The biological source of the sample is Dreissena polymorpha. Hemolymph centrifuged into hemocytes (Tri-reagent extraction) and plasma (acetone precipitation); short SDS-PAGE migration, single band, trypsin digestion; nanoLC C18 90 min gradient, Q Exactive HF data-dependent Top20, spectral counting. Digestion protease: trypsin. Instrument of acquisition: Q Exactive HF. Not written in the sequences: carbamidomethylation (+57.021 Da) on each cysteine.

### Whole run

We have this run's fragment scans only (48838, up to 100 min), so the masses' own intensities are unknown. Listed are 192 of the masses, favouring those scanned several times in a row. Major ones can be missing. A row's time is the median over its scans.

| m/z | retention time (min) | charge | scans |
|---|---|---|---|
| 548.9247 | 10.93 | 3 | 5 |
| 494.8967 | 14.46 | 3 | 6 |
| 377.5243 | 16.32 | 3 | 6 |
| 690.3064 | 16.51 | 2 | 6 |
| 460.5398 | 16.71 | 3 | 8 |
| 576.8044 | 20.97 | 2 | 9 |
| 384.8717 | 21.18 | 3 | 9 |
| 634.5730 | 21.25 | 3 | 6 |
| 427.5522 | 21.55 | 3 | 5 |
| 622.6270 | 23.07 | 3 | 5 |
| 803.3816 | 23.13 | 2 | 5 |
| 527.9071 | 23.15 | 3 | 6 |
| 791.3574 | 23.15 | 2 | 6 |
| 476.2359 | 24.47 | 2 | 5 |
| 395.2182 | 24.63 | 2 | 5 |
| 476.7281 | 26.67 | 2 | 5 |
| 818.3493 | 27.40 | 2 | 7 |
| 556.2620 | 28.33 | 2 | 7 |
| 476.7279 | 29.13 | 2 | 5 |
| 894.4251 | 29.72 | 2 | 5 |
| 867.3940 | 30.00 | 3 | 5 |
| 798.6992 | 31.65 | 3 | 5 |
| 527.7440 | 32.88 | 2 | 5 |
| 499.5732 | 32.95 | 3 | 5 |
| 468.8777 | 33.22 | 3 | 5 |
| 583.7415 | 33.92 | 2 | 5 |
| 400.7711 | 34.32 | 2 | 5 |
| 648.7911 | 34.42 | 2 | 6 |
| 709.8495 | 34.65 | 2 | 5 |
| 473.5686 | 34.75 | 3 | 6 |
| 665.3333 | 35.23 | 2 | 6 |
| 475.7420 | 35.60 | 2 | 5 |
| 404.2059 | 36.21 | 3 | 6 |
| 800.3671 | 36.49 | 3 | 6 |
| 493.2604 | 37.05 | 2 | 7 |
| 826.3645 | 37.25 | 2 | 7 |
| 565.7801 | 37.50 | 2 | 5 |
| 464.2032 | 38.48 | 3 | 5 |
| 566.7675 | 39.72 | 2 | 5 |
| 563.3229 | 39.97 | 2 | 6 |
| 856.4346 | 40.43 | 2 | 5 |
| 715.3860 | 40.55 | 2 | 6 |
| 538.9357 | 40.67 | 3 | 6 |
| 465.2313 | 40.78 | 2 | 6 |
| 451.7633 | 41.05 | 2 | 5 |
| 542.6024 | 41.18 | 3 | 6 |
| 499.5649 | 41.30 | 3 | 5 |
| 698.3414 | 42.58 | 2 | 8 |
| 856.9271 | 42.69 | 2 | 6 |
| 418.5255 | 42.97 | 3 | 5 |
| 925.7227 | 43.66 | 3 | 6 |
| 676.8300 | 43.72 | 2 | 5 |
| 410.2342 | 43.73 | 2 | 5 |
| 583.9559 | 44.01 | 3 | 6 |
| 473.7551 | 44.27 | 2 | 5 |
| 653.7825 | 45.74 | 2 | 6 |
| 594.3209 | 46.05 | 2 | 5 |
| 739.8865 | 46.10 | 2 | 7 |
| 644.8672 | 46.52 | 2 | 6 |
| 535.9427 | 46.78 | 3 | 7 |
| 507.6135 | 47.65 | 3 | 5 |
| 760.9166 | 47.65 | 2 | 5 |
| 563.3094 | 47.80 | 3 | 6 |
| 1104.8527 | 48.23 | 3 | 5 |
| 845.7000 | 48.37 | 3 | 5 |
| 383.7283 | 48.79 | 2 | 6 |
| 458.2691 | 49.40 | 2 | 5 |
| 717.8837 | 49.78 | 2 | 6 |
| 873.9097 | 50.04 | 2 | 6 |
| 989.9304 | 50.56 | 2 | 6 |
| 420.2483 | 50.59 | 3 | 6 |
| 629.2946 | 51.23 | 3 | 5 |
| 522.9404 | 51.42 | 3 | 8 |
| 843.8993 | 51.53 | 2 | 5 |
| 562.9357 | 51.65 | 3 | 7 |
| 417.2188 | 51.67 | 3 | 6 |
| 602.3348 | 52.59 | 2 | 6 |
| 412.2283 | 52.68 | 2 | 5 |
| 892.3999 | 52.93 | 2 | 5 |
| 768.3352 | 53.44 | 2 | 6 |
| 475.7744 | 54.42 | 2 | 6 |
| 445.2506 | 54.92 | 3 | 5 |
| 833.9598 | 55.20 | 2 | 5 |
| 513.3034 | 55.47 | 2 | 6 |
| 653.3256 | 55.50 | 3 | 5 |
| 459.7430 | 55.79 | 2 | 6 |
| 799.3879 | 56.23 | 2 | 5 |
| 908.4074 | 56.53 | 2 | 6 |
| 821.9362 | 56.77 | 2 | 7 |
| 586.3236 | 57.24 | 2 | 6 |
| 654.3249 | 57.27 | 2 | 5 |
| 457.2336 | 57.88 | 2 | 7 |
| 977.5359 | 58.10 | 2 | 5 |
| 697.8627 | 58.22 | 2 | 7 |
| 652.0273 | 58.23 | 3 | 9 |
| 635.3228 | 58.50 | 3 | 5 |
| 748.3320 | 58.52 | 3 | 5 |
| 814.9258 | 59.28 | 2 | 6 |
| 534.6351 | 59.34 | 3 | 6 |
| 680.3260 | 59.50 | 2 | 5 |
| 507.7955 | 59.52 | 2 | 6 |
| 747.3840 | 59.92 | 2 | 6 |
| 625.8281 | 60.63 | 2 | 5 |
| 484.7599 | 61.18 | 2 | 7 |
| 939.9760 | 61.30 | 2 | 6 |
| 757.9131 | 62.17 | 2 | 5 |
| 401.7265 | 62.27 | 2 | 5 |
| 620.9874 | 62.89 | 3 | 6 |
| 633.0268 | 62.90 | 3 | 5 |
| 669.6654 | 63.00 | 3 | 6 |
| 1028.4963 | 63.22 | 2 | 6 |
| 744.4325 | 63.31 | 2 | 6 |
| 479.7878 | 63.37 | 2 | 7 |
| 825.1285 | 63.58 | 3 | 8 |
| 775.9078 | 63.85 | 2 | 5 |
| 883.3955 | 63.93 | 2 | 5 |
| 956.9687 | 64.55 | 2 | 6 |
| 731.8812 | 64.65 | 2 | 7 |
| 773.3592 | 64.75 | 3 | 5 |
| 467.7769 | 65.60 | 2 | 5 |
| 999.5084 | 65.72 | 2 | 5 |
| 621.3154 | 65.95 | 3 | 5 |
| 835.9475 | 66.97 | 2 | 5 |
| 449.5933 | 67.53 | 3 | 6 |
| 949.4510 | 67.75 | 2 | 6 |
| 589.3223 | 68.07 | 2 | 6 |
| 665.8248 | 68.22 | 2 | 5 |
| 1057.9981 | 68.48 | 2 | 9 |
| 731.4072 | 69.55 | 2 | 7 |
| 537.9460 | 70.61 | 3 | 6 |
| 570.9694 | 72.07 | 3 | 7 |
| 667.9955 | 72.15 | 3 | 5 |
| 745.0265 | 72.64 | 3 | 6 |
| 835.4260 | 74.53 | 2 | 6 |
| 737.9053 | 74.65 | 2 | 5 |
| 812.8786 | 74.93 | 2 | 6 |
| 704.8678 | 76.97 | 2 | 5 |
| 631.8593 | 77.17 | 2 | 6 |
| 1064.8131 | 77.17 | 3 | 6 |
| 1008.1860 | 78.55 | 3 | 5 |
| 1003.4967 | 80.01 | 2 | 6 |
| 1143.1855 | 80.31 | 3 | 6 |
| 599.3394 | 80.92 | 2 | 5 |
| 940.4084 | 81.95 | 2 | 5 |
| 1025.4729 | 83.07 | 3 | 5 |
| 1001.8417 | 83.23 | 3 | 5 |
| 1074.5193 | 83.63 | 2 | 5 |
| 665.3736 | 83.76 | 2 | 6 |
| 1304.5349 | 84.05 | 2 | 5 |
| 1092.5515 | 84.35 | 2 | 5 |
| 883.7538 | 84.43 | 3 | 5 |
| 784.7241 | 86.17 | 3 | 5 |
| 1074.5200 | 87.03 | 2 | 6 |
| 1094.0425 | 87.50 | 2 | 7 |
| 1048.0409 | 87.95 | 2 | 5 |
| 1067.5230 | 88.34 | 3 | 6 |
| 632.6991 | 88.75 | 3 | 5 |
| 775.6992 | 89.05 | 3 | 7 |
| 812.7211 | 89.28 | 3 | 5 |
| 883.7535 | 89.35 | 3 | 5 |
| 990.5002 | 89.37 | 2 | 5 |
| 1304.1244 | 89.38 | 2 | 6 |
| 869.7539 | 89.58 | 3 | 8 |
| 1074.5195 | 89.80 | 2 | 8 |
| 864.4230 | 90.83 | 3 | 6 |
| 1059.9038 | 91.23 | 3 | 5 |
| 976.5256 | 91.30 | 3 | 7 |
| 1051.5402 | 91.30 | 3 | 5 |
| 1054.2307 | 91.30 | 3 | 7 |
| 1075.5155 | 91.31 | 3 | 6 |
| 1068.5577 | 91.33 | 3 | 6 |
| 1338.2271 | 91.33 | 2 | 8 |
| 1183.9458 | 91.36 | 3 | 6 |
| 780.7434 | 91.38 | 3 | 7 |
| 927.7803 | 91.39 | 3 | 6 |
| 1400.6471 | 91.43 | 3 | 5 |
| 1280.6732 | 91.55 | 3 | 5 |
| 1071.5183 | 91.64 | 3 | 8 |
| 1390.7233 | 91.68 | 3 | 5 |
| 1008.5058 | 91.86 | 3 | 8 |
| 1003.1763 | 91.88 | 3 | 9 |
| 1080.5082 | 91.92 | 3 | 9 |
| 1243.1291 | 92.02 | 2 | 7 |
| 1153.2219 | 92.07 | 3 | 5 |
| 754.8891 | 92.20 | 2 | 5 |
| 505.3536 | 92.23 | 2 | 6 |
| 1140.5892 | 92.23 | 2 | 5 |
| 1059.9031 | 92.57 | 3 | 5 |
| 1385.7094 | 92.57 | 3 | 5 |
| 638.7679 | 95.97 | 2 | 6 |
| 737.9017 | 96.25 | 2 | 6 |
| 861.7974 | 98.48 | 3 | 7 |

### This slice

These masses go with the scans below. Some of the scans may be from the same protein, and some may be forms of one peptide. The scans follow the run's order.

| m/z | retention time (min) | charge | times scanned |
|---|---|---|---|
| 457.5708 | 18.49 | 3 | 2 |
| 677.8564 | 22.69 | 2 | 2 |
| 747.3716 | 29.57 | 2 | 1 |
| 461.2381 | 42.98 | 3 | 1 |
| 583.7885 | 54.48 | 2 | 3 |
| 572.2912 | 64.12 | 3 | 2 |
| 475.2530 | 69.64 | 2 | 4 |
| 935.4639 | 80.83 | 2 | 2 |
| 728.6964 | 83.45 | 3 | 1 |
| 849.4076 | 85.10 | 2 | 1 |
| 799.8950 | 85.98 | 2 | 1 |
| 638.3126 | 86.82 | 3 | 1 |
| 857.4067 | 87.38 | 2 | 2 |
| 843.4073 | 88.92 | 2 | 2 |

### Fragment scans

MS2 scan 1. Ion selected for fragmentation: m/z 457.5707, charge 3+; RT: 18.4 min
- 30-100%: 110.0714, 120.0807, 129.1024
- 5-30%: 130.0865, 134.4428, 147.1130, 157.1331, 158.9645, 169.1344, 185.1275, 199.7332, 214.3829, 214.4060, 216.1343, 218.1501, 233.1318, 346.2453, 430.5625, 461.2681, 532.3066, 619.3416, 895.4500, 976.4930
Fragment ions: 120.08 immonium F | 129.10 y1-H2O | 130.09 y1-NH3 | 147.11 y1 | 216.13 int(SK) | 218.15 y2 | 233.13 a2 | 346.25 y3 | 461.27 y4 | 532.31 y5 | 619.34 y6 | 895.45 y8
Possible identities:
1) M[Oxidation]LSKEFSADKAK, 0.99

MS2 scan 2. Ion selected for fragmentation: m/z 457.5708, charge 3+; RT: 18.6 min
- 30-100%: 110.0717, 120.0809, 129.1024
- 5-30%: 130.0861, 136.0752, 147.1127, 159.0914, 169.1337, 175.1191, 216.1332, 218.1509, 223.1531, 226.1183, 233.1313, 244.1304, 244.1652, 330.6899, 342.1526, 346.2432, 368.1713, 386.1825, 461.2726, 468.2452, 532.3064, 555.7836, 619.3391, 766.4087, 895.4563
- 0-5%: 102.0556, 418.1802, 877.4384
The same precursor as scan 1 and at about the same time. Shared peaks include scan 1's y1, y2, y3, y4, y5, y6 and y8.
Fragment ions: 102.06 immonium E | 120.08 immonium F | 129.10 y1-H2O | 130.09 y1-NH3 | 147.11 y1 | 216.13 int(SK) | 218.15 y2 | 233.13 a2 | 244.13 int(DK) | 346.24 y3 | 368.17 b6-NH3²⁺ | 461.27 y4 | 532.31 y5 | 555.78 y10²⁺ | 619.34 y6 | 766.41 y7 | 877.44 y8-H2O | 895.46 y8
Possible identities:
1) M[Oxidation]LSKEFSADKAK, 0.99

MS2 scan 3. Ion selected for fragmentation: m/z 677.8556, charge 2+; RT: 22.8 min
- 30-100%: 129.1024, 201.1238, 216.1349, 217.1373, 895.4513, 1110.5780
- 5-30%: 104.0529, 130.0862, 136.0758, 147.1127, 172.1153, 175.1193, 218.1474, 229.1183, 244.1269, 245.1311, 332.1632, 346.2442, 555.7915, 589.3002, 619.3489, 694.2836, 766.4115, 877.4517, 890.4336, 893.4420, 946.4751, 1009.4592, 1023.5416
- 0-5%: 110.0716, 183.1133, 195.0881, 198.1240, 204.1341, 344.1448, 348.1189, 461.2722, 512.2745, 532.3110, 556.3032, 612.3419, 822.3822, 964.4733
Against scan 1, the neutral mass is about 15.99 Da lighter. The peaks in common include that scan's y1, y2, y3, y4, y5, y6 and y8.
Fragment ions: 104.05 immonium M | 129.10 y1-H2O | 130.09 y1-NH3 | 147.11 y1 | 198.12 int(SK-H2O) | 201.12 y2-NH3 | 216.13 int(SK) | 217.14 a2 | 218.15 y2 | 244.13 int(DK) | 245.13 b2 | 332.16 b3 | 346.24 y3 | 461.27 y4 | 512.27 y9²⁺ | 532.31 y5 | 555.79 y10²⁺ | 589.30 b5 | 612.34 y11²⁺ | 619.35 y6 | 766.41 y7 | 877.45 y8-H2O | 895.45 y8 | 1009.46 b9 | 1023.54 y9 | 1110.58 y10
Possible identities:
1) MLSKEFSADKAK, 0.99

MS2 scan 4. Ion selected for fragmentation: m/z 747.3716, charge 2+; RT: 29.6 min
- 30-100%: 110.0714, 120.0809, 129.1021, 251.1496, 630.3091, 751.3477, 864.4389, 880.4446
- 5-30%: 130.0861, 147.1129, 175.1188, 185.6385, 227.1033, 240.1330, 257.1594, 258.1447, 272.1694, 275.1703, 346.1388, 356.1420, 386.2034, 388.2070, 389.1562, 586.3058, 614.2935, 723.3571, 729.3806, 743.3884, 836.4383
Fragment ions: 110.07 immonium H | 120.08 immonium F | 129.10 y1-H2O | 130.09 y1-NH3 | 147.11 y1 | 227.10 int(PE) | 251.15 int(LH) | 257.16 y2-H2O | 258.14 y2-NH3 | 275.17 y2 | 346.14 b3-H2O | 356.14 int(PEE) | 386.20 y3-H2O | 388.21 int(LHH) | 614.29 b5 | 630.31 y5 | 723.36 a6 | 743.39 y6 | 751.35 b6 | 836.44 a7 | 864.44 b7 | 880.44 y7
Possible identities:
1) FSELHHLPEEQK, 0.90

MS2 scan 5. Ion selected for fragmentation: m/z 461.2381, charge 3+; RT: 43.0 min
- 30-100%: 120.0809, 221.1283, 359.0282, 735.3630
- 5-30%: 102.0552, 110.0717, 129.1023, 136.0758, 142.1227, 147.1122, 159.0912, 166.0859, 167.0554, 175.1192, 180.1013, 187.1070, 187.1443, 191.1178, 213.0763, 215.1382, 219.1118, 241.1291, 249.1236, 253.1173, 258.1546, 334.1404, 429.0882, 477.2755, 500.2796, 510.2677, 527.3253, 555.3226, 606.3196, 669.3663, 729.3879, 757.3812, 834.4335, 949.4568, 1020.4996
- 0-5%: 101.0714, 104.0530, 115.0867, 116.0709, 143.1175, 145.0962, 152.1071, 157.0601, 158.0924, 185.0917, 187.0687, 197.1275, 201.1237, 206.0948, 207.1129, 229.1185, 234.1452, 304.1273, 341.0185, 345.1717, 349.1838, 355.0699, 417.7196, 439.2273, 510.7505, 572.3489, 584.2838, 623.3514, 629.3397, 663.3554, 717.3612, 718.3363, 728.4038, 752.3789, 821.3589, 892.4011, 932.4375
Fragment ions: 102.06 immonium E | 120.08 immonium F | 129.10 y1-H2O | 147.11 y1 | 187.14 a2 | 197.13 b2-H2O | 215.14 b2 | 234.15 y2 | 334.14 int(FAD) | 417.72 y7²⁺ | 477.28 y4 | 510.75 y9²⁺ | 584.28 y10²⁺ | 606.32 y5 | 717.36 y6-H2O | 718.34 y6-NH3 | 735.36 y6 | 834.43 y7 | 932.44 y8-NH3 | 949.46 y8 | 1020.50 y9
Possible identities:
1) ITFADVEESRSK, 0.99

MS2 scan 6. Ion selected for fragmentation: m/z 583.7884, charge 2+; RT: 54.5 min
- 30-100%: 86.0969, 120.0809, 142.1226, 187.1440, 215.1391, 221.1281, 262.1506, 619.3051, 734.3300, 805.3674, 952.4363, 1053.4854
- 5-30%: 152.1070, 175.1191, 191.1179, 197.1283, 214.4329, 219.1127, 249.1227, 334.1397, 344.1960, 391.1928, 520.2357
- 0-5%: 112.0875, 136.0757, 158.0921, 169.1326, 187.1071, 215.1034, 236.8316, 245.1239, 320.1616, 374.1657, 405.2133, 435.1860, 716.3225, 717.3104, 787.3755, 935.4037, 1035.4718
Compared with scan 5, the neutral mass is about 215.13 Da lighter. The peaks in common include scan 5's b2. Moved by the same mass: scan 5's y4 to 262.15 (y2 here), y5 to 391.19 (y3 here), y6 to 520.24 (y4 here), y7 to 619.31 (y5 here), y8 to 734.33 (y6 here).
Fragment ions: 86.10 immonium L/I | 112.09 immonium R-NH3 | 120.08 immonium F | 158.09 y1-NH3 | 175.12 y1 | 187.11 int(DV-CO) | 187.14 a2 | 191.12 int(FA-CO) | 197.13 b2-H2O | 215.10 int(DV) | 215.14 b2 | 219.11 int(FA) | 221.13 int(TF-CO) | 245.12 y2-NH3 | 249.12 int(TF) | 262.15 y2 | 320.16 int(TFA) | 334.14 int(FAD) | 344.20 b3-H2O | 374.17 y3-NH3 | 391.19 y3 | 435.19 int(TFAD) | 520.24 y4 | 619.31 y5 | 716.32 y6-H2O | 717.31 y6-NH3 | 734.33 y6 | 805.37 y7 | 935.40 y8-NH3 | 952.44 y8 | 1035.47 y9-H2O | 1053.49 y9
Possible identities:
1) ITFADVEESR, 0.99

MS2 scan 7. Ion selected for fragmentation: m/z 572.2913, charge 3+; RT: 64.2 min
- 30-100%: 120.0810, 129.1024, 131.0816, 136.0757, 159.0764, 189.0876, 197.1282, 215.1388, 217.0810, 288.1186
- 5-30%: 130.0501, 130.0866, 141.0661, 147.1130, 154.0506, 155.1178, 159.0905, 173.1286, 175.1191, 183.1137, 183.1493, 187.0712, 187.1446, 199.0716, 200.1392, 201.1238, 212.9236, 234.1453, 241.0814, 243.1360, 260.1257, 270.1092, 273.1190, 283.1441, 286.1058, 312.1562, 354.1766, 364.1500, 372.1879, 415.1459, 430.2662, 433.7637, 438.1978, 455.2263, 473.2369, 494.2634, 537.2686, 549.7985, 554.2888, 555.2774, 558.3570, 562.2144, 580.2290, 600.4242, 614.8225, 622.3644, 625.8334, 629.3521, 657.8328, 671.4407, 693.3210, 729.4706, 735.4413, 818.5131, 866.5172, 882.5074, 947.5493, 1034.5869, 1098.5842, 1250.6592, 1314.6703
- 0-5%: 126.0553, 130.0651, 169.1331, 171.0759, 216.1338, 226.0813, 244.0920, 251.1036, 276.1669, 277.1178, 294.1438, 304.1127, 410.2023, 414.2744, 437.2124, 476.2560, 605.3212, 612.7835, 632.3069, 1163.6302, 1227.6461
Fragment ions: 120.08 immonium F | 129.10 y1-H2O | 130.09 y1-NH3 | 131.08 a2 | 141.07 b2-H2O | 147.11 y1 | 159.08 b2 | 216.13 y2-H2O | 234.15 y2 | 260.13 a3 | 270.11 b3-H2O | 286.11 int(SES-H2O) | 288.12 b3 | 304.11 int(SES) | 364.15 int(SEF) | 430.27 y4-CH4SO | 476.26 y4-H2O | 494.26 y4 | 549.80 y9²⁺ | 558.36 y5-CH4SO | 622.36 y5 | 625.83 y11-CH4SO²⁺ | 657.83 y11²⁺ | 671.44 y6-CH4SO | 735.44 y6 | 818.51 y7-CH4SO | 882.51 y7 | 1034.59 y9-CH4SO | 1098.58 y9 | 1163.63 y10-CH4SO | 1250.66 y11-CH4SO | 1314.67 y11
Possible identities:
1) TGEISESEFIKM[Oxidation]LSK, 0.99

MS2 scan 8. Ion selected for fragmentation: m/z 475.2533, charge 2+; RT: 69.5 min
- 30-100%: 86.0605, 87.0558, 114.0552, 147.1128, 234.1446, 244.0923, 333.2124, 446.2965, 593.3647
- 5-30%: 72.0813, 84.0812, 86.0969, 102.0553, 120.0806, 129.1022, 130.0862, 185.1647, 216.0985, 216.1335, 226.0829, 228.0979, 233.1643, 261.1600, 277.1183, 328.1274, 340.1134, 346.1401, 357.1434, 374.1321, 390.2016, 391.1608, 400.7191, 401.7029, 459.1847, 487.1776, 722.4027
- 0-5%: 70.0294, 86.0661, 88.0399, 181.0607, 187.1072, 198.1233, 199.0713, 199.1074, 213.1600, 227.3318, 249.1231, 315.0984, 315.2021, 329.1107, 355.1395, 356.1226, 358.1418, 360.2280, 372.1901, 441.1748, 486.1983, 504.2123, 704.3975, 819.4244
Fragment ions: 72.08 immonium V | 84.08 immonium K-NH3 | 86.06 a1 | 86.10 immonium L/I | 87.06 immonium N | 102.06 immonium E | 114.06 b1 | 120.08 immonium F | 129.10 y1-H2O | 130.09 y1-NH3 | 147.11 y1 | 185.16 int(LV-CO) | 187.11 int(VS) | 213.16 int(LV) | 216.10 int(NE-CO) | 216.13 y2-H2O | 226.08 int(NE-H2O) | 228.10 b2 | 233.16 int(FL-CO) | 234.14 y2 | 244.09 int(NE) | 249.12 int(EF-CO) | 261.16 int(FL) | 277.12 int(EF) | 315.20 y3-H2O | 333.21 y3 | 340.11 b3-NH3 | 357.14 b3 | 360.23 int(FLV) | 372.19 int(EFL-H2O) | 390.20 int(EFL) | 391.16 int(NEF) | 446.30 y4 | 486.20 b4-H2O | 487.18 b4-NH3 | 504.21 b4 | 593.36 y5 | 704.40 y6-H2O | 722.40 y6 | 819.42 y7-NH3
Possible identities:
1) [Acetyl]-ANEFLVSK, 0.99

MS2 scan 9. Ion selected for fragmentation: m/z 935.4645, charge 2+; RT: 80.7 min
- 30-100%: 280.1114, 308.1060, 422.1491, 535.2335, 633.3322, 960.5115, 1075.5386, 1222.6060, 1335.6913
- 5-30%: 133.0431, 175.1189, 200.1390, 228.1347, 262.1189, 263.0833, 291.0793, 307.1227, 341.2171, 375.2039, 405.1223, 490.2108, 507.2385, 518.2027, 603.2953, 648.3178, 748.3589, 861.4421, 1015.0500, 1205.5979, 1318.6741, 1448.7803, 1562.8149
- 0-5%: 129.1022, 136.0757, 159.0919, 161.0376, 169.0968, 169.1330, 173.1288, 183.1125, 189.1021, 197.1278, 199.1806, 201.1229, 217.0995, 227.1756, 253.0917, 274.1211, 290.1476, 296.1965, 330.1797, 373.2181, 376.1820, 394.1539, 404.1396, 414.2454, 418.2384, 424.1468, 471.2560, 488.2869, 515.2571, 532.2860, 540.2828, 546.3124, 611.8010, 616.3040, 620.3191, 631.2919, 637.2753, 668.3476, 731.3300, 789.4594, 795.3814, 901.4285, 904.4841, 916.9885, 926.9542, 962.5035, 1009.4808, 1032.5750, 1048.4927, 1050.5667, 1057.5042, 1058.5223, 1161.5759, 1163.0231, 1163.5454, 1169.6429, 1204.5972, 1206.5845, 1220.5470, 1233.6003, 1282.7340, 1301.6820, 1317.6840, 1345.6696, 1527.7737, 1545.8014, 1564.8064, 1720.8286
Fragment ions: 133.04 a1 | 175.12 y1 | 199.18 int(IL-CO) | 200.14 int(NI-CO) | 227.18 int(IL) | 228.13 int(NI) | 262.12 int(FN) | 280.11 a2 | 290.15 y2 | 308.11 b2 | 341.22 int(NIL) | 375.20 int(FNI) | 394.15 a3 | 404.14 b3-H2O | 405.12 b3-NH3 | 418.24 y3 | 422.15 b3 | 488.29 int(FNIL) | 507.24 a4 | 515.26 y4-NH3 | 518.20 b4-NH3 | 532.29 y4 | 535.23 b4 | 603.30 y10-NH3²⁺ | 611.80 y10²⁺ | 616.30 y5-NH3 | 620.32 a5 | 631.29 b5-NH3 | 633.33 y5 | 648.32 b5 | 668.35 y11²⁺ | 731.33 y6-NH3 | 748.36 y6 | 795.38 b6 | 861.44 y7 | 926.95 parent-NH3²⁺ | 960.51 y8 | 1009.48 b8 | 1075.54 y9 | 1204.60 y10-H2O | 1205.60 y10-H2O 13C | 1222.61 y10 | 1317.68 y11-H2O | 1318.67 y11-NH3 | 1335.69 y11 | 1448.78 y12 | 1545.80 y13-NH3 | 1562.81 y13
Possible identities:
1) CFNILFDVIDTNKDR, 0.99

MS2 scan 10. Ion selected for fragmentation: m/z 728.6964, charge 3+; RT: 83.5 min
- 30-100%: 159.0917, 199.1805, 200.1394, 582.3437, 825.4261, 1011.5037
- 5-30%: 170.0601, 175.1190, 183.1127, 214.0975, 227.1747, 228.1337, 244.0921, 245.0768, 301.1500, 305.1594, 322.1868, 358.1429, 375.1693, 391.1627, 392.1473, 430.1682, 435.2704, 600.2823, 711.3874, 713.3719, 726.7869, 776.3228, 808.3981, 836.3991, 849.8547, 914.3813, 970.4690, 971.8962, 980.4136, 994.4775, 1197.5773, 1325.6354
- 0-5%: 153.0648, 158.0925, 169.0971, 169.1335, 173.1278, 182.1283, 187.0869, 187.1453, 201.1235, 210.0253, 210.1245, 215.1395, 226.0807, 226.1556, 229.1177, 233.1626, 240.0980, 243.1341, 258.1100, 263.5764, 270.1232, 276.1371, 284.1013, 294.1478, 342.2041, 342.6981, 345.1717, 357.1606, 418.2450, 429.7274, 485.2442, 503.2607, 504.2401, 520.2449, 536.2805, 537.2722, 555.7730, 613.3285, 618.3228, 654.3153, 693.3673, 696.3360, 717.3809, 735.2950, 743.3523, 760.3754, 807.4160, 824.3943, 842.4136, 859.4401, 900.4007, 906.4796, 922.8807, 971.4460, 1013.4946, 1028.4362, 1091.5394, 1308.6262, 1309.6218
Fragment ions: 158.09 y1-NH3 | 159.09 immonium W | 175.12 y1 | 200.14 a2 | 210.12 b2-H2O | 226.08 int(NE-H2O) | 228.13 b2 | 240.10 int(EQ-H2O) | 243.13 b4-H2O²⁺ | 244.09 int(NE) | 258.11 int(EQ) | 276.14 int(M[Oxidation]K) | 305.16 y2-NH3 | 322.19 y2 | 357.16 b3-H2O | 358.14 b3-NH3 | 375.17 b3 | 391.16 int(NEF) | 418.25 y3-NH3 | 430.17 int(WNE) | 435.27 y3 | 485.24 b8-H2O²⁺ | 503.26 b4 | 537.27 int(EFIF) | 582.34 y4 | 600.28 b5-NH3 | 654.32 y9-H2O²⁺ | 693.37 y5-H2O | 711.39 y5 | 713.37 b6-NH3 | 807.42 y6-H2O | 808.40 y6-NH3 | 825.43 y6 | 842.41 b7-NH3 | 859.44 b7 | 970.47 b8-NH3 | 994.48 y7-NH3 | 1011.50 y7 | 1197.58 y8 | 1308.63 y9-NH3 | 1309.62 y9-NH3 13C | 1325.64 y9
Possible identities:
1) QVM[Oxidation]KNLEQWWNEFIFR, 0.99

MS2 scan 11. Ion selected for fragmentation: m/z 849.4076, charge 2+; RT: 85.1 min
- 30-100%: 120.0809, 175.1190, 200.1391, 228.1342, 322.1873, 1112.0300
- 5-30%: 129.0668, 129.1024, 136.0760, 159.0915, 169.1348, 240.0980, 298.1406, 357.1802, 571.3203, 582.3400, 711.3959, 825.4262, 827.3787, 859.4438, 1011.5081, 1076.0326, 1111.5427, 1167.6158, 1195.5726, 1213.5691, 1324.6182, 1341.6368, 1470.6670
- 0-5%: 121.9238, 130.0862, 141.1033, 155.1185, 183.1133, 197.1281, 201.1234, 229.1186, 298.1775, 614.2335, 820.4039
Against scan 10, this peptide measures about 486.27 Da lighter. Recurring here: that scan's y1, y2, y4, y6 and y7.
Fragment ions: 120.08 immonium F | 159.09 immonium W | 175.12 y1 | 200.14 a2 | 228.13 b2 | 322.19 y2 | 357.18 b3 | 582.34 y4 | 825.43 y6 | 1011.51 y7 | 1195.57 y8-H2O | 1213.57 y8 | 1324.62 y9-NH3 | 1341.64 y9
Possible identities:
1) NLEQW[Oxidation]WNEFIFR, 0.75
2) other, 0.25

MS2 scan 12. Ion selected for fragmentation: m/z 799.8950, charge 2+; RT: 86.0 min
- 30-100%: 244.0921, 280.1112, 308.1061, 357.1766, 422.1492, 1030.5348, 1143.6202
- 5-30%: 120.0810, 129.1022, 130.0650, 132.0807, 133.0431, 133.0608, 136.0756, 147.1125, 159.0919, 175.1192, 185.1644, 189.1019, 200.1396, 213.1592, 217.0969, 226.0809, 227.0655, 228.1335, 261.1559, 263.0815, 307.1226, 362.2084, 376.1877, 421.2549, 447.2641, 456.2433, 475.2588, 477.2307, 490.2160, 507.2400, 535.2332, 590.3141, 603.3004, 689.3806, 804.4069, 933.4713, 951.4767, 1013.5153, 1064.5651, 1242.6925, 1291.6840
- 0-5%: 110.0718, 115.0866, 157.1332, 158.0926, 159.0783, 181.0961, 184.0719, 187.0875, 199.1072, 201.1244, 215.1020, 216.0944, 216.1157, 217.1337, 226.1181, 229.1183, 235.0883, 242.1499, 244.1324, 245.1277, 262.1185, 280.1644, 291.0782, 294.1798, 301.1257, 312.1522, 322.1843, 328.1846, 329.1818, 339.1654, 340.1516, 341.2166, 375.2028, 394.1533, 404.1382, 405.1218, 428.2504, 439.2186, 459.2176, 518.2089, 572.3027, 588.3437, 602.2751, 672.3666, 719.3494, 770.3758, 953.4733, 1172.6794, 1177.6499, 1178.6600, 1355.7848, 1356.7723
Compared with scan 9, this peptide measures about 271.14 Da lighter. Recurring here: that scan's b2, b3 and b4. Moved by the same mass: that scan's y6 to 477.23 (y4 here), y7 to 590.31 (y5 here), y8 to 689.38 (y6 here), y9 to 804.41 (y7 here), y10 to 951.48 (y8 here).
Fragment ions: 120.08 immonium F | 129.10 y1-H2O | 133.04 a1 | 147.11 y1 | 244.13 y2-NH3 | 261.16 y2 | 280.11 a2 | 308.11 b2 | 328.18 int(DVI) | 341.22 int(NIL) | 375.20 int(FNI) | 376.19 int(LFD) | 394.15 a3 | 404.14 b3-H2O | 405.12 b3-NH3 | 422.15 b3 | 459.22 y4-H2O | 477.23 y4 | 507.24 a4 | 518.21 b4-NH3 | 535.23 b4 | 572.30 y5-H2O | 590.31 y5 | 689.38 y6 | 804.41 y7 | 933.47 y8-H2O | 951.48 y8 | 1064.57 y9 | 1177.65 y10 | 1178.66 y10 13C | 1291.68 y11
Possible identities:
1) CFNILFDVIDTNK, 0.99

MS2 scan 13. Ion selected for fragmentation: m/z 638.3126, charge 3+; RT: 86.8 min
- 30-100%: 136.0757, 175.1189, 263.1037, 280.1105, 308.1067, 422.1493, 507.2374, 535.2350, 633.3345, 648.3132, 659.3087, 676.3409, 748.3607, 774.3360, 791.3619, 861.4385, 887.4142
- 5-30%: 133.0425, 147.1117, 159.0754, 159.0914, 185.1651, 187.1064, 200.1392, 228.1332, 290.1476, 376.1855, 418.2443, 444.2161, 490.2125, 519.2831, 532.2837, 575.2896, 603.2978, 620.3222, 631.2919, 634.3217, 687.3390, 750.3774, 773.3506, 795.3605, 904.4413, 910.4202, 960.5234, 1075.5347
Fragment ions: nothing assigned
Possible identities: unassigned

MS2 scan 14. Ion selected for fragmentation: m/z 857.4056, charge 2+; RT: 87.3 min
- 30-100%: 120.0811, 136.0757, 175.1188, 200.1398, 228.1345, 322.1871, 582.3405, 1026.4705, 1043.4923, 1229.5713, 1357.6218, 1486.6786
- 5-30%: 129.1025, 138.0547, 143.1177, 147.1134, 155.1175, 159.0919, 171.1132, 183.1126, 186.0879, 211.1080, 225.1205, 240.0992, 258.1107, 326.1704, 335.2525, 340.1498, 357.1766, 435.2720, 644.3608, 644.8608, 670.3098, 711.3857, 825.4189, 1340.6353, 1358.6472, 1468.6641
Against scan 10, this peptide measures about 470.27 Da lighter. Recurring here: that scan's y1, y2, y3, y4, y5 and y6.
Fragment ions: 120.08 immonium F | 159.09 immonium W | 175.12 y1 | 200.14 a2 | 211.11 b2-NH3 | 228.13 b2 | 240.10 int(EQ-H2O) | 258.11 int(EQ) | 322.19 y2 | 340.15 b3-NH3 | 357.18 b3 | 435.27 y3 | 582.34 y4 | 670.31 y9-H2O²⁺ | 711.39 y5 | 825.42 y6 | 1026.47 y7-NH3 | 1043.49 y7 | 1229.57 y8 | 1357.62 y9 | 1468.66 y10-H2O | 1486.68 y10
Possible identities:
1) NLEQWW[Dioxidation]NEFIFR, 0.90

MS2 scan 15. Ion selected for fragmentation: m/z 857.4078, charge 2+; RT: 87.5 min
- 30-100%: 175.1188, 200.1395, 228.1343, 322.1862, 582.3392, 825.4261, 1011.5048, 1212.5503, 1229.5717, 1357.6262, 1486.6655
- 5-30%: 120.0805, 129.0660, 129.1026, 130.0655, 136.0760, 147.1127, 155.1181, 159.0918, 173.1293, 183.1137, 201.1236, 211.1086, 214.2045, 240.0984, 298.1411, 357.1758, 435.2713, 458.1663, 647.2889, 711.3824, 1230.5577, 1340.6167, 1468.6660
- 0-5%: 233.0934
Same precursor as scan 14 and at about the same time. A modification may sit on another residue here, which would move the fragments between the two sites. Recurring here: scan 14's y2, y3, y4, y5, y6, y8, y9 and y10.
Fragment ions: 120.08 immonium F | 159.09 immonium W | 175.12 y1 | 200.14 a2 | 211.11 b2-NH3 | 228.13 b2 | 322.19 y2 | 357.18 b3 | 435.27 y3 | 582.34 y4 | 711.38 y5 | 825.43 y6 | 1011.50 y7 | 1212.55 y8-NH3 | 1229.57 y8 | 1340.62 y9-NH3 | 1357.63 y9 | 1468.67 y10-H2O | 1486.67 y10
Possible identities:
1) NLEQW[Dioxidation]WNEFIFR, 0.90

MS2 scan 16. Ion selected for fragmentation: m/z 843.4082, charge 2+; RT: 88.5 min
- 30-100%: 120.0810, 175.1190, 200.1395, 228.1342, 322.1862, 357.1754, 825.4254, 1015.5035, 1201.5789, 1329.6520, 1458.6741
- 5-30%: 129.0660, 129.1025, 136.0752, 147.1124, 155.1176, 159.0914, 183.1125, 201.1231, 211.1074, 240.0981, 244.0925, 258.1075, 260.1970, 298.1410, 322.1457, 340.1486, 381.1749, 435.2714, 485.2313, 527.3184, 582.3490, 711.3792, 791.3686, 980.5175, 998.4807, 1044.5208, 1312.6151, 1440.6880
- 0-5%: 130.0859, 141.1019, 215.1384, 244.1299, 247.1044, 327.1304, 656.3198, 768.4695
Against scan 14, this peptide measures about 27.99 Da lighter. The peaks in common include scan 14's b2, b3, y1, y2, y3, y4, y5 and y6. Moved by the same mass: scan 14's y7 to 1015.50, y8 to 1201.58, y9 to 1329.65, y10 to 1458.67.
Fragment ions: 120.08 immonium F | 159.09 immonium W | 175.12 y1 | 200.14 a2 | 211.11 b2-NH3 | 228.13 b2 | 240.10 int(EQ-H2O) | 244.09 int(NE) | 258.11 int(EQ) | 322.19 y2 | 340.15 b3-NH3 | 357.18 b3 | 435.27 y3 | 485.23 b4 | 582.35 y4 | 656.32 y9-H2O²⁺ | 711.38 y5 | 825.43 y6 | 998.48 y7-NH3 | 1015.50 y7 | 1201.58 y8 | 1312.62 y9-NH3 | 1329.65 y9 | 1440.69 y10-H2O | 1458.67 y10
Possible identities:
1) NLEQWW[Trp->Kynurenin]NEFIFR, 0.90

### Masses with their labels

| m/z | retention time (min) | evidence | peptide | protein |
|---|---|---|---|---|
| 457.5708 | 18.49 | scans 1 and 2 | M[Oxidation]LSKEFSADKAK | EF-hand domain-containing protein (A0A9D3YSH6) |
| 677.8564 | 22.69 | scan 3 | MLSKEFSADKAK | EF-hand domain-containing protein (A0A9D3YSH6) |
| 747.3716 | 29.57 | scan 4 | FSELHHLPEEQK | EF-hand domain-containing protein (A0A9D3YSH6) |
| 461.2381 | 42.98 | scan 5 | ITFADVEESRSK | EF-hand domain-containing protein (A0A9D3YSH6) |
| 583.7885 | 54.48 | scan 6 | ITFADVEESR | EF-hand domain-containing protein (A0A9D3YSH6) |
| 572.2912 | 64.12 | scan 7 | TGEISESEFIKM[Oxidation]LSK | EF-hand domain-containing protein (A0A9D3YSH6) |
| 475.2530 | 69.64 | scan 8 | [Acetyl]-ANEFLVSK | EF-hand domain-containing protein (A0A9D3YSH6) |
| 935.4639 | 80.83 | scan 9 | CFNILFDVIDTNKDR | EF-hand domain-containing protein (A0A9D3YSH6) |
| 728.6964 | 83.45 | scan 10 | QVM[Oxidation]KNLEQWWNEFIFR | EF-hand domain-containing protein (A0A9D3YSH6) |
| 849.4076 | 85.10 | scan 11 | NLEQW[Oxidation]WNEFIFR (uncertain) | EF-hand domain-containing protein (A0A9D3YSH6), if the peptide is right |
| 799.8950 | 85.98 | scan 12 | CFNILFDVIDTNK | EF-hand domain-containing protein (A0A9D3YSH6) |
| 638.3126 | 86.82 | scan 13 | not assigned | - |
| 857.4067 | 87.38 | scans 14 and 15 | NLEQW[Dioxidation]WNEFIFR | EF-hand domain-containing protein (A0A9D3YSH6) |
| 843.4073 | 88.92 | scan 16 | NLEQWW[Trp->Kynurenin]NEFIFR | EF-hand domain-containing protein (A0A9D3YSH6) |

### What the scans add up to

- Scans 1, 2, 3, 4, 5, 6, 7, 8, 9, 10, 12, 14, 15 and 16: 10 peptides of EF-hand domain-containing protein (DPMN_065613, A0A9D3YSH6). These scans cover residues 2-9, 25-48, 50-65, 68-90 and 98-112 of its 180 residues. Scan 11 may belong here too.